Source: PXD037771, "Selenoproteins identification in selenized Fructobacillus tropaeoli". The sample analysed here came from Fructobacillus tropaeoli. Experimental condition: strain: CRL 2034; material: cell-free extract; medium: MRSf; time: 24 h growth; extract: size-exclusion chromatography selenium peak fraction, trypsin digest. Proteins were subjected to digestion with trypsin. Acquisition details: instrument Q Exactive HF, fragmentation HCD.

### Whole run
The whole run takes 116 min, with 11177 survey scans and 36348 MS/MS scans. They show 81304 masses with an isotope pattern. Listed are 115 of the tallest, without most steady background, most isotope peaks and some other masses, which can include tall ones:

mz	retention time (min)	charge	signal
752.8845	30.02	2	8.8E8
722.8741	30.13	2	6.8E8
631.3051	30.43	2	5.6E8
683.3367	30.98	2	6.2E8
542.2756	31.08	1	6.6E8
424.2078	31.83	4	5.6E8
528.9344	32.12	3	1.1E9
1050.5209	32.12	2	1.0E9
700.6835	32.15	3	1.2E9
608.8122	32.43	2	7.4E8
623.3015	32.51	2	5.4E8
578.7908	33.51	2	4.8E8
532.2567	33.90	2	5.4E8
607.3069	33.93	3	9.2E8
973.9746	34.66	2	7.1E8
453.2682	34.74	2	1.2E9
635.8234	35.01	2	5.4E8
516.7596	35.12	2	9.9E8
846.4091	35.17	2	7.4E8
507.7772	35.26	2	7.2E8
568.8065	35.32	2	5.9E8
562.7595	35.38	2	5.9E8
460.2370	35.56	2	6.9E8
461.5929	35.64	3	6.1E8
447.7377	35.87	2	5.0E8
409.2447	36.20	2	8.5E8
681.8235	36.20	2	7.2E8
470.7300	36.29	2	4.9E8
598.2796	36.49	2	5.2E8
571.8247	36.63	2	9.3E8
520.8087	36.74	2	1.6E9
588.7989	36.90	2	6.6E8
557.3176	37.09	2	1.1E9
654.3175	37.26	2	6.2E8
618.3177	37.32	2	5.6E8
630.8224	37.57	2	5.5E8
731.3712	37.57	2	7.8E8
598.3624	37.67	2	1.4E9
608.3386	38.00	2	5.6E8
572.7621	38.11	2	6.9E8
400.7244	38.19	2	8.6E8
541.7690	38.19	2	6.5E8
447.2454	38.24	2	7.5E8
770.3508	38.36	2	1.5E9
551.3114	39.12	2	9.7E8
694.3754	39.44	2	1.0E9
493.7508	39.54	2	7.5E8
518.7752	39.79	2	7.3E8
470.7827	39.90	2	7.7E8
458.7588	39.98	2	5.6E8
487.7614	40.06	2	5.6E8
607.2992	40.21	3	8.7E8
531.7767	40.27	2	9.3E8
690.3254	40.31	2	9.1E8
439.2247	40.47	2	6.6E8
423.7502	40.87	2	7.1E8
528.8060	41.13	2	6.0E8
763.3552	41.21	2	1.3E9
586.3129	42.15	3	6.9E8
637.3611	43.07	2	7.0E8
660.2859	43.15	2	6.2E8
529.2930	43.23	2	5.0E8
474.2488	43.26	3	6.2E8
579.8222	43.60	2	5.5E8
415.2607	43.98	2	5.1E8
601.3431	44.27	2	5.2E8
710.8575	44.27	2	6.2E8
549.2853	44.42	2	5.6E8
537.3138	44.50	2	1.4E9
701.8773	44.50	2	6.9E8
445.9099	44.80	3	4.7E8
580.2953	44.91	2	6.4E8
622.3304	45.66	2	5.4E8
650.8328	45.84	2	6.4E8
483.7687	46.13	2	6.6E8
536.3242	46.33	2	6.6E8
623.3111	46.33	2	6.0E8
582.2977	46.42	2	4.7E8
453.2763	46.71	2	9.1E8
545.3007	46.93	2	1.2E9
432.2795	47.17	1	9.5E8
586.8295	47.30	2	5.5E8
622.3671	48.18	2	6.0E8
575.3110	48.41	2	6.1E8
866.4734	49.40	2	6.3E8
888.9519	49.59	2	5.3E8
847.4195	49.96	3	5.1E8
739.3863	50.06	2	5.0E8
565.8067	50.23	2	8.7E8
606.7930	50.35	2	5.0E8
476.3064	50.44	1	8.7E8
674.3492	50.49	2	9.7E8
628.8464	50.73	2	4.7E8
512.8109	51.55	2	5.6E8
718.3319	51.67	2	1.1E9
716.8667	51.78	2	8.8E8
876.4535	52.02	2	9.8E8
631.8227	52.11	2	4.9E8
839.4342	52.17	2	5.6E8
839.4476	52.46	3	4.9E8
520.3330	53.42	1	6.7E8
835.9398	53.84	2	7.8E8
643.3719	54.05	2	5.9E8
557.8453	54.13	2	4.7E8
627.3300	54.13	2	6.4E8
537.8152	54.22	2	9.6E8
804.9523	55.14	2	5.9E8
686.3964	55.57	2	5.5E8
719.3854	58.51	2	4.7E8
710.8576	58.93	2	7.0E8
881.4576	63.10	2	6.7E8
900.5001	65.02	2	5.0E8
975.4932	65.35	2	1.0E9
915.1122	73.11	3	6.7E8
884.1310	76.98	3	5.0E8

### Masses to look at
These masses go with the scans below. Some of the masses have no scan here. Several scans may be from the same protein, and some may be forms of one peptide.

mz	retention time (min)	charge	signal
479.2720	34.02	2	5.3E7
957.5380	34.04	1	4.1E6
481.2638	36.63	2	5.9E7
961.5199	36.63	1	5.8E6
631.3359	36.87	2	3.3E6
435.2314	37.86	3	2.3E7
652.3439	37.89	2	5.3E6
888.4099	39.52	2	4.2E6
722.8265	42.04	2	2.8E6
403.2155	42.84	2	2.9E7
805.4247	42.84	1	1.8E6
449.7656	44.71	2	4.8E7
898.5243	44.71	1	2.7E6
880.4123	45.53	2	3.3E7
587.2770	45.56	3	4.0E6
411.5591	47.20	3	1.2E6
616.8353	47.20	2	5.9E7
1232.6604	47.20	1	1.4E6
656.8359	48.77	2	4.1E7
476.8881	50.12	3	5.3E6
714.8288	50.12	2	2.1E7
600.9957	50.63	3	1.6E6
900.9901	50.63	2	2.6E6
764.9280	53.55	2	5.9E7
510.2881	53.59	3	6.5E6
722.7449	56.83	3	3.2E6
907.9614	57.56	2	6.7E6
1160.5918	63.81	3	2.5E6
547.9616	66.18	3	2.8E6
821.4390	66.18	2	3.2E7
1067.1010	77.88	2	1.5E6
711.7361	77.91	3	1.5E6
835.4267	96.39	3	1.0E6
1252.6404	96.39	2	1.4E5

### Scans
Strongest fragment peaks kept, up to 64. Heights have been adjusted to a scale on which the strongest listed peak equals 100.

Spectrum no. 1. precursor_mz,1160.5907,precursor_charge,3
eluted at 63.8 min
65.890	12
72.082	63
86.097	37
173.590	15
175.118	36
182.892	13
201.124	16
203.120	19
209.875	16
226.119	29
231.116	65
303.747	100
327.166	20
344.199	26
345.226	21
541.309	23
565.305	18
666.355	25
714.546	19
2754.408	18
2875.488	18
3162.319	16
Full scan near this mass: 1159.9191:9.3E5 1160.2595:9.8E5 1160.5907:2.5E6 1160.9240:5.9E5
Fragment matches: {"72.082": "imm V", "86.097": "imm L/I", "175.118": "y1", "201.124": "int. TV", "203.120": "a2", "226.119": "int. PQ", "231.116": "b2", "327.166": "int. PQT", "344.199": "b3", "345.226": "y3", "565.305": "y5", "666.355": "y6"}
Candidates:
1. VMLPQTTVLSDQSESNAVVTVAGNADLATGYAVR at M+2 | weak, 55%
2. anything else | weak, 45%

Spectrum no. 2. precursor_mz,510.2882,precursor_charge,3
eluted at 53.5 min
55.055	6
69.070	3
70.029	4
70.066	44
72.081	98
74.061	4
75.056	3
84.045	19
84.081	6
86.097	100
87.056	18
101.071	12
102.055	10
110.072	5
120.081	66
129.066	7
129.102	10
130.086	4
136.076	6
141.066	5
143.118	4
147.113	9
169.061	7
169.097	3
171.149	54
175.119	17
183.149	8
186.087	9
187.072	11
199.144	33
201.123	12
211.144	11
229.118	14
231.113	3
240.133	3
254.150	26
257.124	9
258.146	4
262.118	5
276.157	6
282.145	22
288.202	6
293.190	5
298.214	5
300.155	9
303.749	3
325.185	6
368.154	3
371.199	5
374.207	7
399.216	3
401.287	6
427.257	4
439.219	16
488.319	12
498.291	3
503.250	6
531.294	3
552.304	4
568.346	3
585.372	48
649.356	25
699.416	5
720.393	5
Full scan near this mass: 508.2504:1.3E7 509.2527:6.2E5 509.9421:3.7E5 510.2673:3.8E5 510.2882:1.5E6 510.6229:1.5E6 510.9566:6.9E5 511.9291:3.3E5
Fragment matches: {"70.066": "imm P", "72.081": "imm V", "84.045": "imm E-H2O", "86.097": "imm L/I", "87.056": "imm N", "101.071": "imm Q", "102.055": "imm E", "120.081": "imm F", "129.066": "int. AG", "171.149": "a2", "175.119": "y1", "186.087": "int. GQ", "199.144": "b2", "201.123": "int. SL", "229.118": "int. VE", "257.124": "int. AGQ", "262.118": "int. FN", "282.145": "int. VEA-H2O", "288.202": "y2", "293.190": "y5++", "298.214": "b3", "300.155": "int. VEA", "401.287": "y3", "427.257": "b4", "488.319": "y4", "498.291": "b5", "568.346": "y5-NH3", "585.372": "y5", "699.416": "y6"}
Candidates:
1. VVVEAGQFNPSLLR | very strong, 99%

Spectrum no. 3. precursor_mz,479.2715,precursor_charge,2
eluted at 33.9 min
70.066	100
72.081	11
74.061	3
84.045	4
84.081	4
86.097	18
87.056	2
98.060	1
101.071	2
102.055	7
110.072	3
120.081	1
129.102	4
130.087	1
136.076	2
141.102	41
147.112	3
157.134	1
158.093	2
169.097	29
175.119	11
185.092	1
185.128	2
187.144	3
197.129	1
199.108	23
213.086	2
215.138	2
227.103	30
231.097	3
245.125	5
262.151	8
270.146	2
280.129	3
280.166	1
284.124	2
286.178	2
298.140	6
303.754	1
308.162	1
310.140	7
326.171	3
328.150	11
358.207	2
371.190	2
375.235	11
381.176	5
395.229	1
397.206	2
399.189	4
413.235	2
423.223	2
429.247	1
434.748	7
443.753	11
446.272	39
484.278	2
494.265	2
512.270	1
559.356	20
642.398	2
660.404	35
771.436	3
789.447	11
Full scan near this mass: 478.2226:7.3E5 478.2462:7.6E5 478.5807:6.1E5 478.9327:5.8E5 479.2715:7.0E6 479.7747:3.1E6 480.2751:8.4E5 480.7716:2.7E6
Fragment matches: {"70.066": "imm P", "74.061": "imm T", "84.045": "imm E-H2O", "86.097": "imm L/I", "102.055": "imm E", "141.102": "a2", "157.134": "int. IA-CO", "158.093": "y1-NH3", "169.097": "b2", "175.119": "y1", "185.128": "int. IA", "187.144": "int. TI-CO", "197.129": "int. TI-H2O", "199.108": "int. PE-CO", "213.086": "int. ET-H2O", "215.138": "int. TI", "227.103": "int. PE", "231.097": "int. ET", "245.125": "y2-NH3", "262.151": "y2", "270.146": "a3", "280.129": "b3-H2O", "286.178": "int. TIA", "298.140": "b3", "310.140": "int. PET-H2O", "328.150": "int. PET", "358.207": "y3-NH3", "371.190": "a4", "375.235": "y3", "381.176": "b4-H2O", "395.229": "y7++", "399.189": "b4", "429.247": "y4-NH3", "434.748": "y8-H2O++", "443.753": "y8++", "446.272": "y4", "484.278": "a5", "494.265": "b5-H2O", "512.270": "b5", "559.356": "y5", "642.398": "y6-H2O", "660.404": "y6", "771.436": "y7-H2O", "789.447": "y7"}
Candidates:
1. APETIAISR | very strong, 99%

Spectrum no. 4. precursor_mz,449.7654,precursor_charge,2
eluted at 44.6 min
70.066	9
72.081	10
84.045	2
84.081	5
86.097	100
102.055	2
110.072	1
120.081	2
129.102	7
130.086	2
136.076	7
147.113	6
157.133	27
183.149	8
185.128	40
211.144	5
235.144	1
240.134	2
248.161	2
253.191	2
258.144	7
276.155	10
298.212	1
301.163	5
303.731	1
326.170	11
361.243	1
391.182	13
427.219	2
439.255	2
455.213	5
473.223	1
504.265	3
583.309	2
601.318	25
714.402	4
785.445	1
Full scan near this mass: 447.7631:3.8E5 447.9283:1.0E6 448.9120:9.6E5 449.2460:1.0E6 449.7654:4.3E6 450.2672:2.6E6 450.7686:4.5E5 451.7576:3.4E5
Fragment matches: {"70.066": "imm P", "84.045": "imm E-H2O", "84.081": "imm K-NH3", "86.097": "imm L/I", "102.055": "imm E", "129.102": "y1-H2O", "130.086": "y1-NH3", "147.113": "y1", "157.133": "a2", "183.149": "int. LP-CO", "185.128": "b2", "211.144": "int. LP", "258.144": "y2-H2O", "276.155": "y2", "298.212": "b3", "301.163": "y5++", "326.170": "int. PID", "391.182": "y3", "439.255": "int. LPID", "455.213": "int. PIDE", "504.265": "y4", "583.309": "y5-H2O", "601.318": "y5", "714.402": "y6", "785.445": "y7"}
Candidates:
1. LALPIDEK | very strong, 99%

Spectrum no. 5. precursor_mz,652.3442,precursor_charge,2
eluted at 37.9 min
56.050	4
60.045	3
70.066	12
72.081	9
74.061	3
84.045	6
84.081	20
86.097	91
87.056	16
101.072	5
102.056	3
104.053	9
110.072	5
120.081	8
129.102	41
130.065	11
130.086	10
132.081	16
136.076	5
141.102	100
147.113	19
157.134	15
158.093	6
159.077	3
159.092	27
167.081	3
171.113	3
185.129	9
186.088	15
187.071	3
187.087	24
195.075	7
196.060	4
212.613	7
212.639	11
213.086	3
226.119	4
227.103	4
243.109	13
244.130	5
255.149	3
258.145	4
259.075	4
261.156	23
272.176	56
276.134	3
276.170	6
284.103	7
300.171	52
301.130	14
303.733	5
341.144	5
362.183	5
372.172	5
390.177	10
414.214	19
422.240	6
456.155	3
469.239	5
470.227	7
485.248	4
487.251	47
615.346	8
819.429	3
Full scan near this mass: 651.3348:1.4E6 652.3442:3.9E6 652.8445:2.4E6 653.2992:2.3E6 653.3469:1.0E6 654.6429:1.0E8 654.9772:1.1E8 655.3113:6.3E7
Fragment matches: {"70.066": "imm P", "84.045": "imm E-H2O", "84.081": "imm K-NH3", "86.097": "imm L/I", "87.056": "imm N", "102.056": "imm E", "120.081": "imm F", "129.102": "y1-H2O", "130.086": "y1-NH3", "147.113": "y1", "158.093": "int. NA-CO", "159.092": "imm W", "186.088": "int. NA", "227.103": "int. PE", "243.109": "int. NAG", "244.130": "y2-NH3", "261.156": "y2", "272.176": "a2", "276.134": "int. AGF", "276.170": "int. FK", "300.171": "b2", "301.130": "int. WN", "341.144": "int. PEN", "390.177": "int. NAGF", "414.214": "b3", "469.239": "y4-H2O", "470.227": "y4-NH3", "485.248": "b4", "487.251": "y4", "615.346": "y5", "819.429": "y7"}
Candidates:
1. LWNAGFKPENK | very strong, 99%

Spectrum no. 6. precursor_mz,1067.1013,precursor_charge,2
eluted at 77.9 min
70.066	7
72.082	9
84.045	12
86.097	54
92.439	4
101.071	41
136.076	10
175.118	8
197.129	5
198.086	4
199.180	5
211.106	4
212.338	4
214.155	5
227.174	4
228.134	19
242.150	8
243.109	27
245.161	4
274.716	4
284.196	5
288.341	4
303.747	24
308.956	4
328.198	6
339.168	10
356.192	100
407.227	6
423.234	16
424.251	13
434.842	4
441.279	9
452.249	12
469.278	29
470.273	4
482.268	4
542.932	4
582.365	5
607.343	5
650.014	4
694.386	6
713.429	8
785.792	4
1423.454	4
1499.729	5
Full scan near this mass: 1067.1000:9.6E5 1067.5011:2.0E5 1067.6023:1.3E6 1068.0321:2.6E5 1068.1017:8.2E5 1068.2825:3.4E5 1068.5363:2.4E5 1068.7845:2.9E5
Fragment matches: {"72.082": "imm V", "84.045": "imm Q-NH3", "86.097": "imm L/I", "101.071": "imm Q", "175.118": "y1", "199.180": "int. IL-CO", "211.106": "b2-NH3", "214.155": "int. QI-CO", "227.174": "int. IL", "228.134": "b2", "242.150": "int. QI", "243.109": "int. NQ", "284.196": "int. ILG", "328.198": "a3", "339.168": "b3-NH3", "356.192": "b3", "423.234": "y3", "441.279": "a4", "452.249": "b4-NH3", "469.278": "b4", "582.365": "b5", "694.386": "y6"}
Candidates:
1. INQILGTDLSVATISAIFTR | strong, 90%

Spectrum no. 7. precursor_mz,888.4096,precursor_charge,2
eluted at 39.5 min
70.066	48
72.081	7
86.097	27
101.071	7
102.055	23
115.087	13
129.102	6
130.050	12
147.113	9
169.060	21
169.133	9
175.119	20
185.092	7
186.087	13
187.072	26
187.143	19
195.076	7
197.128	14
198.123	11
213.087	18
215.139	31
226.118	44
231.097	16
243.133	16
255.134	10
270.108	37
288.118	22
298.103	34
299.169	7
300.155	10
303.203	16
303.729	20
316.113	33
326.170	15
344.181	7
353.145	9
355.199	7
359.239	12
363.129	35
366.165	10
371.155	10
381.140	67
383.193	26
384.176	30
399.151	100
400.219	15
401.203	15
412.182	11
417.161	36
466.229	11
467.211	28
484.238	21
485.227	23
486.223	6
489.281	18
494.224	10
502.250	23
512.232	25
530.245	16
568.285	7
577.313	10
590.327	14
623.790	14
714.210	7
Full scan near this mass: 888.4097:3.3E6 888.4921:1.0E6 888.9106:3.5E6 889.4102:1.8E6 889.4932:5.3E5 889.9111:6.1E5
Fragment matches: {"70.066": "imm P", "86.097": "imm L/I", "101.071": "imm Q", "102.055": "a1", "169.060": "b2-H2O", "175.119": "y1", "187.072": "b2", "288.118": "a3", "298.103": "b3-H2O", "316.113": "b3", "326.170": "int. ETL-H2O", "344.181": "int. ETL", "359.239": "y3", "399.151": "b4-H2O", "401.203": "int. GETL", "412.182": "int. PQGE", "417.161": "b4", "502.250": "a5", "512.232": "b5-H2O", "530.245": "b5", "577.313": "y5", "623.790": "y11++"}
Candidates:
1. EGETLPQGEEEAM(+15.99)ALR | strong, 90%

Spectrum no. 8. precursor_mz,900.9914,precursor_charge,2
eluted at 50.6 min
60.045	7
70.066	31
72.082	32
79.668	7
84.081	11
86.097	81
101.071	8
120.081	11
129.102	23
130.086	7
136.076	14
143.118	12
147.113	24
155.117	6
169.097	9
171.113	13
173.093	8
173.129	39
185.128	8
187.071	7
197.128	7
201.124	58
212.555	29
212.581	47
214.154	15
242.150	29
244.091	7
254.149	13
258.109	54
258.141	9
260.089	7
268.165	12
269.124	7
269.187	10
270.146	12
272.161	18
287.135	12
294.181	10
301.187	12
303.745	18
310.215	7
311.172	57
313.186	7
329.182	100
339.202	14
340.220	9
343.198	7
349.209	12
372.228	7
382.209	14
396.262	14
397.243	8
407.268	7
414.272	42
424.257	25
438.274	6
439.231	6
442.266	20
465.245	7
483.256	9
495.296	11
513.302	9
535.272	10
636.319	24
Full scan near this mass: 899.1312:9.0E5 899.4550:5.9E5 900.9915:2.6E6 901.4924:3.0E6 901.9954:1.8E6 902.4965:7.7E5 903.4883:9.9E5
Fragment matches: {"60.045": "a1", "70.066": "imm P", "72.082": "imm V", "84.081": "imm K-NH3", "86.097": "imm L/I", "129.102": "y1-H2O", "130.086": "y1-NH3", "143.118": "int. GI-CO", "147.113": "y1", "169.097": "int. PA", "171.113": "int. GI", "173.093": "int. AT", "173.129": "a2", "185.128": "int. LA", "187.071": "int. AD", "201.124": "b2", "242.150": "int. LAG", "254.149": "b3-H2O", "268.165": "int. PAV", "269.124": "int. ATN-H2O", "272.161": "b3", "287.135": "int. ATN", "301.187": "a4", "311.172": "b4-H2O", "313.186": "int. AGIA", "329.182": "b4", "339.202": "int. PAVA", "343.198": "int. GIAT", "349.209": "y3", "382.209": "int. NPAV", "414.272": "a5", "424.257": "b5-H2O", "438.274": "int. PAVAV", "442.266": "b5", "495.296": "b6-H2O", "513.302": "b6", "535.272": "y5", "636.319": "y6"}
Candidates:
1. SLAGIATNPAVAVTADTTK | very strong, 99%

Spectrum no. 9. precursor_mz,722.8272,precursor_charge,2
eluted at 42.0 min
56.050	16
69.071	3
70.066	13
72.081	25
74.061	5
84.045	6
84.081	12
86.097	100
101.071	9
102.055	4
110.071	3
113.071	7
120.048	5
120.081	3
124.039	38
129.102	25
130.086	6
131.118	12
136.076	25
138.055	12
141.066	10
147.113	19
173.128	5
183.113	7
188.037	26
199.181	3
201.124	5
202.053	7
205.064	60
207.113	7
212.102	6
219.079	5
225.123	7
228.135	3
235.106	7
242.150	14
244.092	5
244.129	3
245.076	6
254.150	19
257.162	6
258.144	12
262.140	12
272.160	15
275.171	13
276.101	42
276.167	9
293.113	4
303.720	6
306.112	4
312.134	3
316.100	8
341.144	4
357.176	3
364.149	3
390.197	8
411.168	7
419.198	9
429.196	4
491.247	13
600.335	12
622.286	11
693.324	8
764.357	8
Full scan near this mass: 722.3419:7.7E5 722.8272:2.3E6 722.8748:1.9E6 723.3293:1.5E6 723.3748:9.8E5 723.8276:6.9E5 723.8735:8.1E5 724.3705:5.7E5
Fragment matches: {"74.061": "imm T", "84.045": "imm E-H2O", "84.081": "imm K-NH3", "86.097": "imm L/I", "101.071": "imm Q", "102.055": "imm E", "129.102": "y1-H2O", "130.086": "y1-NH3", "136.076": "imm Y", "141.066": "b2-CH4SO", "147.113": "y1", "205.064": "b2", "207.113": "int. AY-CO", "212.102": "b3-CH4SO", "219.079": "int. M(+15.99)A", "235.106": "int. AY", "244.092": "int. DQ", "257.162": "y2-H2O", "258.144": "y2-NH3", "275.171": "y2", "276.101": "b3", "293.113": "int. YE", "364.149": "int. AYE", "390.197": "y3", "491.247": "y4", "622.286": "y5", "693.324": "y6", "764.357": "y7"}
Candidates:
1. GM(+15.99)AYELAAMTDQK | very strong, 99%

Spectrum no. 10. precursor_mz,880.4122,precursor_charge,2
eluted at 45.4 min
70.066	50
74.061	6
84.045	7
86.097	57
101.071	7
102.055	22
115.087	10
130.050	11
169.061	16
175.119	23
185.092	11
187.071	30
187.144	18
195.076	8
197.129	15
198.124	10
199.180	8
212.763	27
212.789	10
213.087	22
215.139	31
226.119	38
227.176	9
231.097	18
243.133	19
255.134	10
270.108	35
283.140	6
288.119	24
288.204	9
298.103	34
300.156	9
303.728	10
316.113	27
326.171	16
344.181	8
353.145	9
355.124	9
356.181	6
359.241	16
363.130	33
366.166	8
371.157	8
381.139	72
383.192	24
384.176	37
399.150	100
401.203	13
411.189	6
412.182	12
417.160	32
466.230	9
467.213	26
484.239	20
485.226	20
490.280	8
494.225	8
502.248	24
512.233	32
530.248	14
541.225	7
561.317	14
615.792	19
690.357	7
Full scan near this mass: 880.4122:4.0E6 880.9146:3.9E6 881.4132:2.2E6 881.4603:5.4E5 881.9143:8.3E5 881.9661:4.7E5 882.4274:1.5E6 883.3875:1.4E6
Relative to scan 7, this peptide measures about 15.99 Da lighter. Recurring here: that scan's b2, b3, b4, b5, y1 and y3. Shifted by that mass, divided by the ion's charge: scan 7's y5 to 561.317, y11++ to 615.792.
Fragment matches: {"70.066": "imm P", "74.061": "imm T", "84.045": "imm E-H2O", "86.097": "imm L/I", "101.071": "imm Q", "102.055": "a1", "169.061": "b2-H2O", "175.119": "y1", "187.071": "b2", "187.144": "int. TL-CO", "197.129": "int. TL-H2O", "198.124": "int. PQ-CO", "213.087": "int. ET-H2O", "215.139": "int. TL", "226.119": "int. PQ", "231.097": "int. ET", "283.140": "int. PQG", "288.119": "a3", "288.204": "y2", "298.103": "b3-H2O", "316.113": "b3", "326.171": "int. ETL-H2O", "344.181": "int. ETL", "359.241": "y3", "399.150": "b4-H2O", "401.203": "int. GETL", "412.182": "int. PQGE", "417.160": "b4", "490.280": "y4", "494.225": "y9-H2O++", "502.248": "a5", "512.233": "b5-H2O", "530.248": "b5", "541.225": "int. PQGEE", "561.317": "y5", "615.792": "y11++", "690.357": "y6"}
Candidates:
1. EGETLPQGEEEAMALR | very strong, 99%

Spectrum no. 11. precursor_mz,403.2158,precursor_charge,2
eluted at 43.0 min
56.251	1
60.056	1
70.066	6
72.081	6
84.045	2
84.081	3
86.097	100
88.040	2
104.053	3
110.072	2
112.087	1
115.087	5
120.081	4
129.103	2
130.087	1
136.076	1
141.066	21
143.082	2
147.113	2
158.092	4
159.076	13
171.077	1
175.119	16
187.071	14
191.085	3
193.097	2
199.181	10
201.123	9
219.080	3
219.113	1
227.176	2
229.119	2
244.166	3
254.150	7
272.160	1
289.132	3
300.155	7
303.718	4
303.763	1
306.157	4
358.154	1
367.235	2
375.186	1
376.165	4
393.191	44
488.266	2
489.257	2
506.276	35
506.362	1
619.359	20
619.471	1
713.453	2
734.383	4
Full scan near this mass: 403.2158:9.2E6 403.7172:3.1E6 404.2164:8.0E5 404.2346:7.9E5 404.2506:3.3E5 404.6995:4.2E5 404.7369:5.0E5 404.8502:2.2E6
Fragment matches: {"86.097": "imm L/I", "88.040": "imm D", "104.053": "imm M", "112.087": "imm R-NH3", "158.092": "y1-NH3", "159.076": "a2", "175.119": "y1", "187.071": "b2", "191.085": "int. SM-CO", "199.181": "int. LL-CO", "201.123": "int. LS", "219.080": "int. SM", "227.176": "int. LL", "229.119": "int. DL", "272.160": "a3", "289.132": "y2-NH3", "300.155": "b3", "306.157": "y2", "376.165": "y3-NH3", "393.191": "y3", "488.266": "y4-H2O", "506.276": "y4", "619.359": "y5", "734.383": "y6"}
Candidates:
1. ADLLSMR | very strong, 99%

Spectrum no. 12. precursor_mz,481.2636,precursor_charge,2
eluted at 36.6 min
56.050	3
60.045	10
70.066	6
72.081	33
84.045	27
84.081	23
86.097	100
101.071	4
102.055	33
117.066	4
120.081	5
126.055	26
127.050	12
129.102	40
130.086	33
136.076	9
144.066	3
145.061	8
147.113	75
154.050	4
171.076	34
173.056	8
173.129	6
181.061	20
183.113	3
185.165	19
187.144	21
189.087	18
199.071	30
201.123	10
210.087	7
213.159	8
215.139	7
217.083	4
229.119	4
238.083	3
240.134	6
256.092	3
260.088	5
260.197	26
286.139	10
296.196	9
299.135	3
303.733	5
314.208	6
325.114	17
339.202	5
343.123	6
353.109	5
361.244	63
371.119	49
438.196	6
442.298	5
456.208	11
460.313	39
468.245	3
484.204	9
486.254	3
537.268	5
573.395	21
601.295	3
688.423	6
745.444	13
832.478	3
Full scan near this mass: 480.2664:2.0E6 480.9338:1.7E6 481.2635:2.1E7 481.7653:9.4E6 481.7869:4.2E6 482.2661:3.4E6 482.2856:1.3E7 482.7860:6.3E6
Fragment matches: {"60.045": "imm S", "72.081": "imm V", "84.045": "imm E-H2O", "84.081": "imm K-NH3", "86.097": "imm L/I", "102.055": "a1", "117.066": "int. SG-CO", "127.050": "int. SG-H2O", "129.102": "y1-H2O", "130.086": "y1-NH3", "145.061": "int. SG", "147.113": "y1", "173.056": "int. GD", "173.129": "int. VT-CO", "183.113": "int. VT-H2O", "185.165": "int. LV-CO", "187.144": "int. TI-CO", "189.087": "a2", "199.071": "b2-H2O", "201.123": "int. VT", "213.159": "int. LV", "215.139": "int. TI", "217.083": "b2", "229.119": "int. DL", "256.092": "b3-H2O", "260.088": "int. SGD", "260.197": "y2", "286.139": "int. GDL", "296.196": "int. LVT-H2O", "314.208": "int. LVT", "361.244": "y3", "371.119": "b4-H2O", "442.298": "y4-H2O", "460.313": "y4", "484.204": "b5-H2O", "573.395": "y5", "688.423": "y6", "745.444": "y7", "832.478": "y8"}
Candidates:
1. ESGDLVTIK | very strong, 99%

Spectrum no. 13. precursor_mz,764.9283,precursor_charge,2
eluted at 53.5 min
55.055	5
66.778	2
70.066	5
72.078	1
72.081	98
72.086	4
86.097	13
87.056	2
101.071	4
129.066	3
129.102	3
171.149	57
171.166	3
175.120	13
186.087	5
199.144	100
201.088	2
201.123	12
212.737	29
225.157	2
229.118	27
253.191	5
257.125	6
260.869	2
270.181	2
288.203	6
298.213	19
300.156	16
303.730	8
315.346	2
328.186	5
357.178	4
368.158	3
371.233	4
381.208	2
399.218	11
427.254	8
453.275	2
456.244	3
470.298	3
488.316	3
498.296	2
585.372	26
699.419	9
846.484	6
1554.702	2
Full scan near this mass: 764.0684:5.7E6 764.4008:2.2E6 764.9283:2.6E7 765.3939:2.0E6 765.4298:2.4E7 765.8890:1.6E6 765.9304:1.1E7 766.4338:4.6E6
Same neutral mass as scan 2, in a different charge state and at about the same time. Shared peaks include that scan's b3, b4, b5, y1, y2, y4, y5 and y6.
Fragment matches: {"70.066": "imm P", "72.081": "imm V", "86.097": "imm L/I", "87.056": "imm N", "101.071": "imm Q", "129.066": "int. AG", "171.149": "a2", "175.120": "y1", "186.087": "int. GQ", "199.144": "b2", "201.088": "int. EA", "201.123": "int. SL", "229.118": "int. VE", "257.125": "int. AGQ", "288.203": "y2", "298.213": "b3", "300.156": "int. VEA", "328.186": "int. VVE", "357.178": "int. VEAG", "427.254": "b4", "470.298": "a5", "488.316": "y4", "498.296": "b5", "585.372": "y5", "699.419": "y6", "846.484": "y7"}
Candidates:
1. VVVEAGQFNPSLLR | very strong, 99%

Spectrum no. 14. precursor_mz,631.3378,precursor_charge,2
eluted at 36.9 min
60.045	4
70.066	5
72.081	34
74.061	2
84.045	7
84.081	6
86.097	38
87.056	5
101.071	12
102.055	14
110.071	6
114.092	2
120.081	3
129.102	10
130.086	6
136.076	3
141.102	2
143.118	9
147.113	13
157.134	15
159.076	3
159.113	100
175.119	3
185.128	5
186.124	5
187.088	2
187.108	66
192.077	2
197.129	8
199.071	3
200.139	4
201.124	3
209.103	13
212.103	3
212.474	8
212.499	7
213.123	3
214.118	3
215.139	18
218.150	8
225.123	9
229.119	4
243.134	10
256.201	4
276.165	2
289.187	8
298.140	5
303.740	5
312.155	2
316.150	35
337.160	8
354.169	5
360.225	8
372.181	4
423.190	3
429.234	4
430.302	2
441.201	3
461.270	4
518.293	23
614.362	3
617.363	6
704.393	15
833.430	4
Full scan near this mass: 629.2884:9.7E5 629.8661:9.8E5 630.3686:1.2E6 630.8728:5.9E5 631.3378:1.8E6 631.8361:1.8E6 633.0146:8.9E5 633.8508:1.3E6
Fragment matches: {"60.045": "a1", "72.081": "imm V", "74.061": "imm T", "84.045": "imm E-H2O", "84.081": "imm K-NH3", "86.097": "imm L/I", "102.055": "imm E", "129.102": "y1-H2O", "130.086": "y1-NH3", "147.113": "y1", "159.076": "int. GT", "159.113": "a2", "187.108": "b2", "200.139": "y2-H2O", "201.124": "y2-NH3", "214.118": "int. AAA", "215.139": "int. EL-CO", "218.150": "y2", "225.123": "int. EL-H2O", "229.119": "int. VE", "243.134": "int. EL", "289.187": "y3", "298.140": "b3-H2O", "316.150": "b3", "360.225": "y4", "429.234": "b4", "461.270": "y5", "518.293": "y6", "617.363": "y7", "704.393": "y8", "833.430": "y9"}
Candidates:
1. SVELESVGTAAAK | very strong, 99%

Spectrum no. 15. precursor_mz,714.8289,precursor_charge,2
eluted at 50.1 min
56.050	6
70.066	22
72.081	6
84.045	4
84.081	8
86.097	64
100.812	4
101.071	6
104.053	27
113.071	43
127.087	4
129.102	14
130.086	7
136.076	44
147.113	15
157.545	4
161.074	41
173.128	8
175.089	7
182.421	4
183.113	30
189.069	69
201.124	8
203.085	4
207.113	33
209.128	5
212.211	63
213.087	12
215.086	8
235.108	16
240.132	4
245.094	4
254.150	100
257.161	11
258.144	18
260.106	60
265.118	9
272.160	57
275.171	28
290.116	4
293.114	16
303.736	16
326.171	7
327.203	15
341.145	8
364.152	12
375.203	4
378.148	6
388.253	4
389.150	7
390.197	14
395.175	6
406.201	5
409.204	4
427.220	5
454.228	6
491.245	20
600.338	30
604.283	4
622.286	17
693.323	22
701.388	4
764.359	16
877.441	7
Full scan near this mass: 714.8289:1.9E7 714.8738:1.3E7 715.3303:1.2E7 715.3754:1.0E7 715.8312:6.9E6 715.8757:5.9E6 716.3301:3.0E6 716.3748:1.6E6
Relative to scan 9, the neutral mass is about 16.00 Da lighter. Recurring here: that scan's y1, y2, y3, y4, y5, y6 and y7. Shifted by that mass: that scan's b2 to 189.069, b3 to 260.106.
Fragment matches: {"84.045": "imm E-H2O", "84.081": "imm K-NH3", "86.097": "imm L/I", "101.071": "imm Q", "104.053": "imm M", "129.102": "y1-H2O", "130.086": "y1-NH3", "136.076": "imm Y", "147.113": "y1", "161.074": "a2", "175.089": "int. MA-CO", "189.069": "b2", "203.085": "int. MA", "207.113": "int. AY-CO", "235.108": "int. AY", "257.161": "y2-H2O", "258.144": "y2-NH3", "260.106": "b3", "265.118": "int. YE-CO", "275.171": "y2", "293.114": "int. YE", "364.152": "int. AYE", "390.197": "y3", "491.245": "y4", "622.286": "y5", "693.323": "y6", "764.359": "y7", "877.441": "y8"}
Candidates:
1. GMAYELAAMTDQK | very strong, 99%

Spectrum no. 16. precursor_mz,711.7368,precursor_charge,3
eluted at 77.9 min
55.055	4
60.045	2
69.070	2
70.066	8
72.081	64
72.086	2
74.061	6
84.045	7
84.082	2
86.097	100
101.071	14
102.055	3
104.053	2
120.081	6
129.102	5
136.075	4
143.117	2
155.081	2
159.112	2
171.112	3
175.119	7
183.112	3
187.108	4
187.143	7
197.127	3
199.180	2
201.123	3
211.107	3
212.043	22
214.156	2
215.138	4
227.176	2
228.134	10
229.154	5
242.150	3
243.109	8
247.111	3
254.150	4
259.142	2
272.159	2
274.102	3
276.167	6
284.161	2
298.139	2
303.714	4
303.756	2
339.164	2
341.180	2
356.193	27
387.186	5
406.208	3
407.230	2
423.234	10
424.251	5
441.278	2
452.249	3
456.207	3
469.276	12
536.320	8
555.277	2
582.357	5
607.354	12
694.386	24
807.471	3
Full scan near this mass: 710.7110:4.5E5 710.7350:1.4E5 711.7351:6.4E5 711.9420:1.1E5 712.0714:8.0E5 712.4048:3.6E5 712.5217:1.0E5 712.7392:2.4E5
Same neutral mass as scan 6, at another charge and at about the same time. The peaks in common include scan 6's b2, b3, b4, b5, y1, y3 and y6.
Fragment matches: {"60.045": "imm S", "72.081": "imm V", "74.061": "imm T", "84.045": "imm Q-NH3", "86.097": "imm L/I", "101.071": "imm Q", "120.081": "imm F", "143.117": "int. LG-CO", "159.112": "int. SV-CO", "171.112": "int. LG", "175.119": "y1", "183.112": "int. LS-H2O", "187.108": "int. SV", "187.143": "int. TI-CO", "197.127": "int. TI-H2O", "199.180": "int. IL-CO", "201.123": "int. LS", "211.107": "b2-NH3", "214.156": "int. QI-CO", "215.138": "int. TI", "227.176": "int. IL", "228.134": "b2", "242.150": "int. QI", "243.109": "int. NQ", "254.150": "int. LGT-H2O", "259.142": "y2-NH3", "272.159": "int. LGT", "274.102": "int. GTD", "276.167": "y2", "339.164": "b3-NH3", "356.193": "b3", "387.186": "int. LGTD", "406.208": "y3-NH3", "423.234": "y3", "441.278": "a4", "452.249": "b4-NH3", "469.276": "b4", "536.320": "y4", "582.357": "b5", "607.354": "y5", "694.386": "y6", "807.471": "y7"}
Candidates:
1. INQILGTDLSVATISAIFTR | very strong, 99%

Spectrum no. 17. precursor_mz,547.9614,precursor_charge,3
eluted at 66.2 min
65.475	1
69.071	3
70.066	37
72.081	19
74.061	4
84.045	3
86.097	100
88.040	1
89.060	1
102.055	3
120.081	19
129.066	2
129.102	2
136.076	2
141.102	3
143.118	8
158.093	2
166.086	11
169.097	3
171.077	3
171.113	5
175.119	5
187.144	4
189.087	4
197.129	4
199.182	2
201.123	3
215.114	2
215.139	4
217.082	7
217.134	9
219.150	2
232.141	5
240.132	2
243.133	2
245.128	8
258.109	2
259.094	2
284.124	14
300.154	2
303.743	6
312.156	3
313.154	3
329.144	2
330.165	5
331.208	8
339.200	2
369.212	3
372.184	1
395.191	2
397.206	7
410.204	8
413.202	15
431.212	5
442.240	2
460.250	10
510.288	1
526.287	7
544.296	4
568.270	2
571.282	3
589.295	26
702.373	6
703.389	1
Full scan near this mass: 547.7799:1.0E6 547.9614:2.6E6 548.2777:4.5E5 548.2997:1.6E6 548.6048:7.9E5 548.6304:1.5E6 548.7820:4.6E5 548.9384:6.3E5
Fragment matches: {"70.066": "imm P", "72.081": "imm V", "74.061": "a1", "84.045": "imm E-H2O", "86.097": "imm L/I", "88.040": "imm D", "102.055": "imm E", "141.102": "int. PA-CO", "158.093": "y1-NH3", "169.097": "int. PA", "175.119": "y1", "187.144": "int. LT-CO", "189.087": "a2", "197.129": "int. LT-H2O", "215.114": "y2-NH3", "215.139": "int. LT", "217.082": "b2", "232.141": "y2", "243.133": "int. IE", "259.094": "int. EE", "284.124": "int. PAD", "300.154": "int. ADL", "312.156": "b3-H2O", "330.165": "b3", "331.208": "y3", "397.206": "int. IPAD", "413.202": "b4-H2O", "431.212": "b4", "442.240": "y4-H2O", "460.250": "y4", "510.288": "int. PADLI", "526.287": "b5-H2O", "544.296": "b5", "571.282": "y5-H2O", "589.295": "y5", "702.373": "y6"}
Candidates:
1. TDLTIPADLIEEVGR | very strong, 99%

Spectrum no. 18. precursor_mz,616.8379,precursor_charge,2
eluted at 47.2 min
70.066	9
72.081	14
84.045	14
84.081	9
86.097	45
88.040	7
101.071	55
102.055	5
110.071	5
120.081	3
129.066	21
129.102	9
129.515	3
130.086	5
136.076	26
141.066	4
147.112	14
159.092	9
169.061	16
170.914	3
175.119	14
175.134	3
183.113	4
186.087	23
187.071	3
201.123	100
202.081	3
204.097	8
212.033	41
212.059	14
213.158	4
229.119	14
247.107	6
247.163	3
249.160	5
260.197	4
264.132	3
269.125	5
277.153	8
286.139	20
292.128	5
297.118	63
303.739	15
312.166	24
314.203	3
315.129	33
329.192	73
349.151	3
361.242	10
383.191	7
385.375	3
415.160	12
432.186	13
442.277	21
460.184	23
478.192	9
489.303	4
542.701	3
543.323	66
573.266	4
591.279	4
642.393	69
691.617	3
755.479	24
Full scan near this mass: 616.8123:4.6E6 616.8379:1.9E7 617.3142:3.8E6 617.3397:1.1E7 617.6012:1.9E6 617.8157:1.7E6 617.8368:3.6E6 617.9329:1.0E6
Fragment matches: {"70.066": "imm P", "72.081": "imm V", "84.045": "imm E-H2O", "86.097": "imm L/I", "101.071": "imm Q", "102.055": "a1", "136.076": "imm Y", "169.061": "b2-H2O", "175.119": "y1", "183.113": "int. VT-H2O", "186.087": "int. GQ", "187.071": "b2", "201.123": "int. VT", "213.158": "int. LV", "249.160": "int. YL-CO", "264.132": "int. QY-CO", "277.153": "int. YL", "292.128": "int. QY", "297.118": "b3-H2O", "312.166": "y3-NH3", "315.129": "b3", "329.192": "y3", "349.151": "int. GQY", "442.277": "y4", "460.184": "b4-H2O", "478.192": "b4", "543.323": "y5", "573.266": "b5-H2O", "591.279": "b5", "642.393": "y6", "755.479": "y7"}
Candidates:
1. EGQYLVTIPGR | very strong, 99%

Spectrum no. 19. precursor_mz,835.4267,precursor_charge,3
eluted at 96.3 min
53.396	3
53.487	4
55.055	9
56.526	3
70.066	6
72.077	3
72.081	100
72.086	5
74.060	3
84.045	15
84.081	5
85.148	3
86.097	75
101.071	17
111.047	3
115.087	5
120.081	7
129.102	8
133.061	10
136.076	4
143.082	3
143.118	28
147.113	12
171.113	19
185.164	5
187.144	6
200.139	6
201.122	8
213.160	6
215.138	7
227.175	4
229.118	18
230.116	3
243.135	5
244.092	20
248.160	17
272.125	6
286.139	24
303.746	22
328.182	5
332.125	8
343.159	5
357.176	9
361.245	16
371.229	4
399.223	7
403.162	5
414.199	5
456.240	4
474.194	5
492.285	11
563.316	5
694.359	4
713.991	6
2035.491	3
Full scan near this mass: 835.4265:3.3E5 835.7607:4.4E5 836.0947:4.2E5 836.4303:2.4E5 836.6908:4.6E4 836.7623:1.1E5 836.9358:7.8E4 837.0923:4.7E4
Fragment matches: {"72.081": "imm V", "74.060": "y1++", "84.045": "imm E-H2O", "84.081": "imm K-NH3", "86.097": "imm L/I", "101.071": "imm Q", "115.087": "int. AA-CO", "129.102": "y1-H2O", "143.082": "int. AA", "143.118": "a2", "147.113": "y1", "171.113": "b2", "185.164": "int. VL-CO", "187.144": "int. TL-CO", "201.122": "int. ID-CO", "213.160": "int. VL", "215.138": "int. TL", "229.118": "int. ID", "243.135": "int. LE", "244.092": "int. DQ", "248.160": "y2", "272.125": "int. AAE", "286.139": "b3", "332.125": "int. AEM", "343.159": "int. DQV", "357.176": "int. LDQ", "361.245": "y3", "371.229": "a4", "399.223": "b4", "403.162": "int. AAEM", "414.199": "int. DQVA", "492.285": "y4", "563.316": "y5", "694.359": "y6"}
Candidates:
1. GIDLDQTLEVLDQVAAEMAMLTK | strong, 90%

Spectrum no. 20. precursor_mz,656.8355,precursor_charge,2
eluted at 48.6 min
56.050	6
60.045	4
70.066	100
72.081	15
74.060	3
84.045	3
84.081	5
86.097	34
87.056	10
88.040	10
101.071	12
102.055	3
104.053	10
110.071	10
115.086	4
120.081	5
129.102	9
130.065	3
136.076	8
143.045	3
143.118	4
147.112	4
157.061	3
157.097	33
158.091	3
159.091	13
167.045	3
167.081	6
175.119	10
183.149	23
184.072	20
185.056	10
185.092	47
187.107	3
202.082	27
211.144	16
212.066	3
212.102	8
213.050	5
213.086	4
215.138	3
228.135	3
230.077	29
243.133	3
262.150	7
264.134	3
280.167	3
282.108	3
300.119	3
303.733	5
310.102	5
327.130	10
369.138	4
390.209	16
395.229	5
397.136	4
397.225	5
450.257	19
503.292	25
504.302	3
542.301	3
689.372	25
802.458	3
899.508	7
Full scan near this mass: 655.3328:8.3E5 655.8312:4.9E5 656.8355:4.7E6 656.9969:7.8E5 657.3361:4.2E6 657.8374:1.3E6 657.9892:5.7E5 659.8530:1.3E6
Fragment matches: {"60.045": "imm S", "70.066": "imm P", "84.045": "imm Q-NH3", "86.097": "imm L/I", "87.056": "a1", "88.040": "imm D", "101.071": "imm Q", "157.097": "int. PS-CO", "158.091": "y1-NH3", "159.091": "imm W", "167.081": "int. PS-H2O", "175.119": "y1", "183.149": "int. PL-CO", "185.092": "int. PS", "202.082": "a2", "211.144": "int. PL", "212.066": "b2-H2O", "213.050": "b2-NH3", "213.086": "int. DP", "230.077": "b2", "262.150": "y2", "282.108": "int. DPS-H2O", "300.119": "int. DPS", "310.102": "b3-NH3", "327.130": "b3", "390.209": "y3", "395.229": "int. PSPL", "397.136": "b4-NH3", "397.225": "int. PLW", "450.257": "y7++", "503.292": "y4", "542.301": "y9++", "689.372": "y5", "802.458": "y6", "899.508": "y7"}
Candidates:
1. NDPSPLWLQSR | very strong, 99%

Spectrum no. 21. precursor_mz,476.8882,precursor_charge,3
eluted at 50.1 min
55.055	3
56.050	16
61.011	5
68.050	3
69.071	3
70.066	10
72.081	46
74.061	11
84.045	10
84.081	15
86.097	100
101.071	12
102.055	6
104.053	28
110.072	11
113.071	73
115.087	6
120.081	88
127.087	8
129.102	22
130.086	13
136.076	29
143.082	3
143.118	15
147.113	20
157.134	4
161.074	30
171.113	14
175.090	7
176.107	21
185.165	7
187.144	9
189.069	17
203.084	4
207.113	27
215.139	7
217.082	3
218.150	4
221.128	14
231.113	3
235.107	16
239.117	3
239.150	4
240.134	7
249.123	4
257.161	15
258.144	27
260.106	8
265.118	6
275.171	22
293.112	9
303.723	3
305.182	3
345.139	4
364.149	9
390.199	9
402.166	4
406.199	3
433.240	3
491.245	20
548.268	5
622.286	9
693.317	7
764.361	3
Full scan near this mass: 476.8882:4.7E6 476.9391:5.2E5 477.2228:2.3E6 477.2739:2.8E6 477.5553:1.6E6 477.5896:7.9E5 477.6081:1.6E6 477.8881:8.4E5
The same neutral mass as scan 15, at another charge and at about the same time. Recurring here: that scan's b3, y1, y2, y3, y4, y5, y6 and y7.
Fragment matches: {"74.061": "y1++", "84.045": "imm E-H2O", "84.081": "imm K-NH3", "86.097": "imm L/I", "101.071": "imm Q", "102.055": "imm E", "104.053": "imm M", "129.102": "y1-H2O", "130.086": "y1-NH3", "136.076": "imm Y", "147.113": "y1", "161.074": "a2", "189.069": "b2", "257.161": "y2-H2O", "258.144": "y2-NH3", "260.106": "b3", "275.171": "y2", "345.139": "int. TDQ", "364.149": "int. AYE", "390.199": "y3", "406.199": "int. YEL", "491.245": "y4", "622.286": "y5", "693.317": "y6", "764.361": "y7"}
Candidates:
1. GMAYELAAMTDQK | very strong, 99%

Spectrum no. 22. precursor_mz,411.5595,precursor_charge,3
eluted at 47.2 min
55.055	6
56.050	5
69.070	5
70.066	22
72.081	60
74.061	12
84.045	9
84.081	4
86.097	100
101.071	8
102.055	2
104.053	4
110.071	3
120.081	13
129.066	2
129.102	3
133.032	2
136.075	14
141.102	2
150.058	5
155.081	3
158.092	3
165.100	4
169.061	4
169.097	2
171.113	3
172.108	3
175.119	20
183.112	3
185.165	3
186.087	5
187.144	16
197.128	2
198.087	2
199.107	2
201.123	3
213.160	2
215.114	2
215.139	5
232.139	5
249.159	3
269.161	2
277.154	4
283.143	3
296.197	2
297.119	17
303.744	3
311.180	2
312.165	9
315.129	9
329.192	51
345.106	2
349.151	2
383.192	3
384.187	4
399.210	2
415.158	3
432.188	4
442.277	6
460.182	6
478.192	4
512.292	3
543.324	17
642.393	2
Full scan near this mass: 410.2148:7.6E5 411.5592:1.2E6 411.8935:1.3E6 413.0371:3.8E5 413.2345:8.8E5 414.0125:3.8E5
Same neutral mass as scan 18, at another charge and at about the same time. Shared peaks include that scan's b3, b4, y1, y3, y4, y5 and y6.
Fragment matches: {"70.066": "imm P", "72.081": "imm V", "74.061": "imm T", "84.045": "imm E-H2O", "86.097": "imm L/I", "101.071": "imm Q", "102.055": "a1", "136.075": "imm Y", "155.081": "int. PG", "158.092": "y1-NH3", "165.100": "y3++", "169.061": "b2-H2O", "175.119": "y1", "183.112": "int. VT-H2O", "185.165": "int. LV-CO", "186.087": "int. GQ", "187.144": "int. TI-CO", "197.128": "int. TI-H2O", "201.123": "int. VT", "213.160": "int. LV", "215.114": "y2-NH3", "215.139": "int. TI", "232.139": "y2", "249.159": "int. YL-CO", "277.154": "int. YL", "297.119": "b3-H2O", "311.180": "y3-H2O", "312.165": "y3-NH3", "315.129": "b3", "329.192": "y3", "349.151": "int. GQY", "442.277": "y4", "460.182": "b4-H2O", "478.192": "b4", "543.324": "y5", "642.393": "y6"}
Candidates:
1. EGQYLVTIPGR | very strong, 99%

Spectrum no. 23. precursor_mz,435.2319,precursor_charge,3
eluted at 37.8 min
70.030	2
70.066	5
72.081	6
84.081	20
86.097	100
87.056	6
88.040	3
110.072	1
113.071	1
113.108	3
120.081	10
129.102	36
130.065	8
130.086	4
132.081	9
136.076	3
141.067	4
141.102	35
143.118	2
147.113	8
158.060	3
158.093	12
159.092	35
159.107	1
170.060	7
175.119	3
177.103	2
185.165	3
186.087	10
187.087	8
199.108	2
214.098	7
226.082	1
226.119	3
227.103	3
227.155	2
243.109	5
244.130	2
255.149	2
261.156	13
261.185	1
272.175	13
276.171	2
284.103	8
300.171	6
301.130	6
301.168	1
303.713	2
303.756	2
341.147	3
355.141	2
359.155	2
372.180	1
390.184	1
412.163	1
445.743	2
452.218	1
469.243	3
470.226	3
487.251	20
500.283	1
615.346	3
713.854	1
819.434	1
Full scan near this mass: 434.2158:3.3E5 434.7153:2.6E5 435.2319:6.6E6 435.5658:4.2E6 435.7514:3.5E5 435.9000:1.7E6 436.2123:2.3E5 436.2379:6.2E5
Same neutral mass as scan 5, in a different charge state and at about the same time. Recurring here: scan 5's b2, y1, y2, y4, y5 and y7.
Fragment matches: {"70.066": "imm P", "84.081": "imm K-NH3", "86.097": "imm L/I", "87.056": "imm N", "120.081": "imm F", "129.102": "y1-H2O", "130.086": "y1-NH3", "147.113": "y1", "158.093": "int. NA-CO", "159.092": "imm W", "186.087": "int. NA", "187.087": "y3-NH3++", "199.108": "int. PE-CO", "227.103": "int. PE", "243.109": "int. NAG", "244.130": "y4++", "261.156": "y2", "272.175": "a2", "276.171": "int. FK", "300.171": "b2", "301.130": "int. WN", "341.147": "int. PEN", "445.743": "y8++", "469.243": "y4-H2O", "470.226": "y4-NH3", "487.251": "y4", "615.346": "y5", "819.434": "y7"}
Candidates:
1. LWNAGFKPENK | very strong, 98%

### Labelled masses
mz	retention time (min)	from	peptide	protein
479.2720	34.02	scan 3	APETIAISR	pheT
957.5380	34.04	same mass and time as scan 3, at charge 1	APETIAISR	pheT
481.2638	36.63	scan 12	ESGDLVTIK	pheT
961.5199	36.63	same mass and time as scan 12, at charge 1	ESGDLVTIK	pheT
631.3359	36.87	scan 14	SVELESVGTAAAK	pheT
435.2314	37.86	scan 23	LWNAGFKPENK	pheT
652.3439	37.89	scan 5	LWNAGFKPENK	pheT
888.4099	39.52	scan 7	EGETLPQGEEEAM(+15.99)ALR	pheT
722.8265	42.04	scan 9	GM(+15.99)AYELAAMTDQK	pheT
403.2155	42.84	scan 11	ADLLSMR	pheT
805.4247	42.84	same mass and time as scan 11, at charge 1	ADLLSMR	pheT
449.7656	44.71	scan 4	LALPIDEK	pheT
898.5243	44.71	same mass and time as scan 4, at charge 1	LALPIDEK	pheT
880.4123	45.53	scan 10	EGETLPQGEEEAMALR	pheT
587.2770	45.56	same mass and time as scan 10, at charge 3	EGETLPQGEEEAMALR	pheT
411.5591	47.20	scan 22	EGQYLVTIPGR	pheT
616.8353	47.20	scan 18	EGQYLVTIPGR	pheT
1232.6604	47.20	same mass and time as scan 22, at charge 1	EGQYLVTIPGR	pheT
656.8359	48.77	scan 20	NDPSPLWLQSR	pheT
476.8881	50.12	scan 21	GMAYELAAMTDQK	pheT
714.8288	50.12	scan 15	GMAYELAAMTDQK	pheT
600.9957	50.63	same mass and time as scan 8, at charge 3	SLAGIATNPAVAVTADTTK	pheT
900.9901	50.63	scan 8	SLAGIATNPAVAVTADTTK	pheT
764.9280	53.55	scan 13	VVVEAGQFNPSLLR	pheT
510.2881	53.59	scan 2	VVVEAGQFNPSLLR	pheT
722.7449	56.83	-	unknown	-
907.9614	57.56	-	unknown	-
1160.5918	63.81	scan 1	VMLPQTTVLSDQSESNAVVTVAGNADLATGYAVR at M+2 (uncertain)	pheT, if the peptide is right
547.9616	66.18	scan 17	TDLTIPADLIEEVGR	pheT
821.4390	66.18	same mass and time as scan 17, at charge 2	TDLTIPADLIEEVGR	pheT
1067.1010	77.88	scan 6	INQILGTDLSVATISAIFTR	pheT
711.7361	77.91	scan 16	INQILGTDLSVATISAIFTR	pheT
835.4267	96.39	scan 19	GIDLDQTLEVLDQVAAEMAMLTK	pheT
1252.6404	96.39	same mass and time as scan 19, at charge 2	GIDLDQTLEVLDQVAAEMAMLTK	pheT

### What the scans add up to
- Scans 2, 3, 4, 5, 6, 7, 8, 9, 10, 11, 12, 13, 14, 15, 16, 17, 18, 19, 20, 21, 22 and 23: 15 peptides of Phenylalanine--tRNA ligase beta subunit (pheT, A0A3F3H4E8). These scans cover residues 34-46, 107-115, 184-203, 244-265, 301-316, 331-363, 382-404, 420-428, 431-469 and 471-485 of its 818 residues. Scan 1 may belong here too.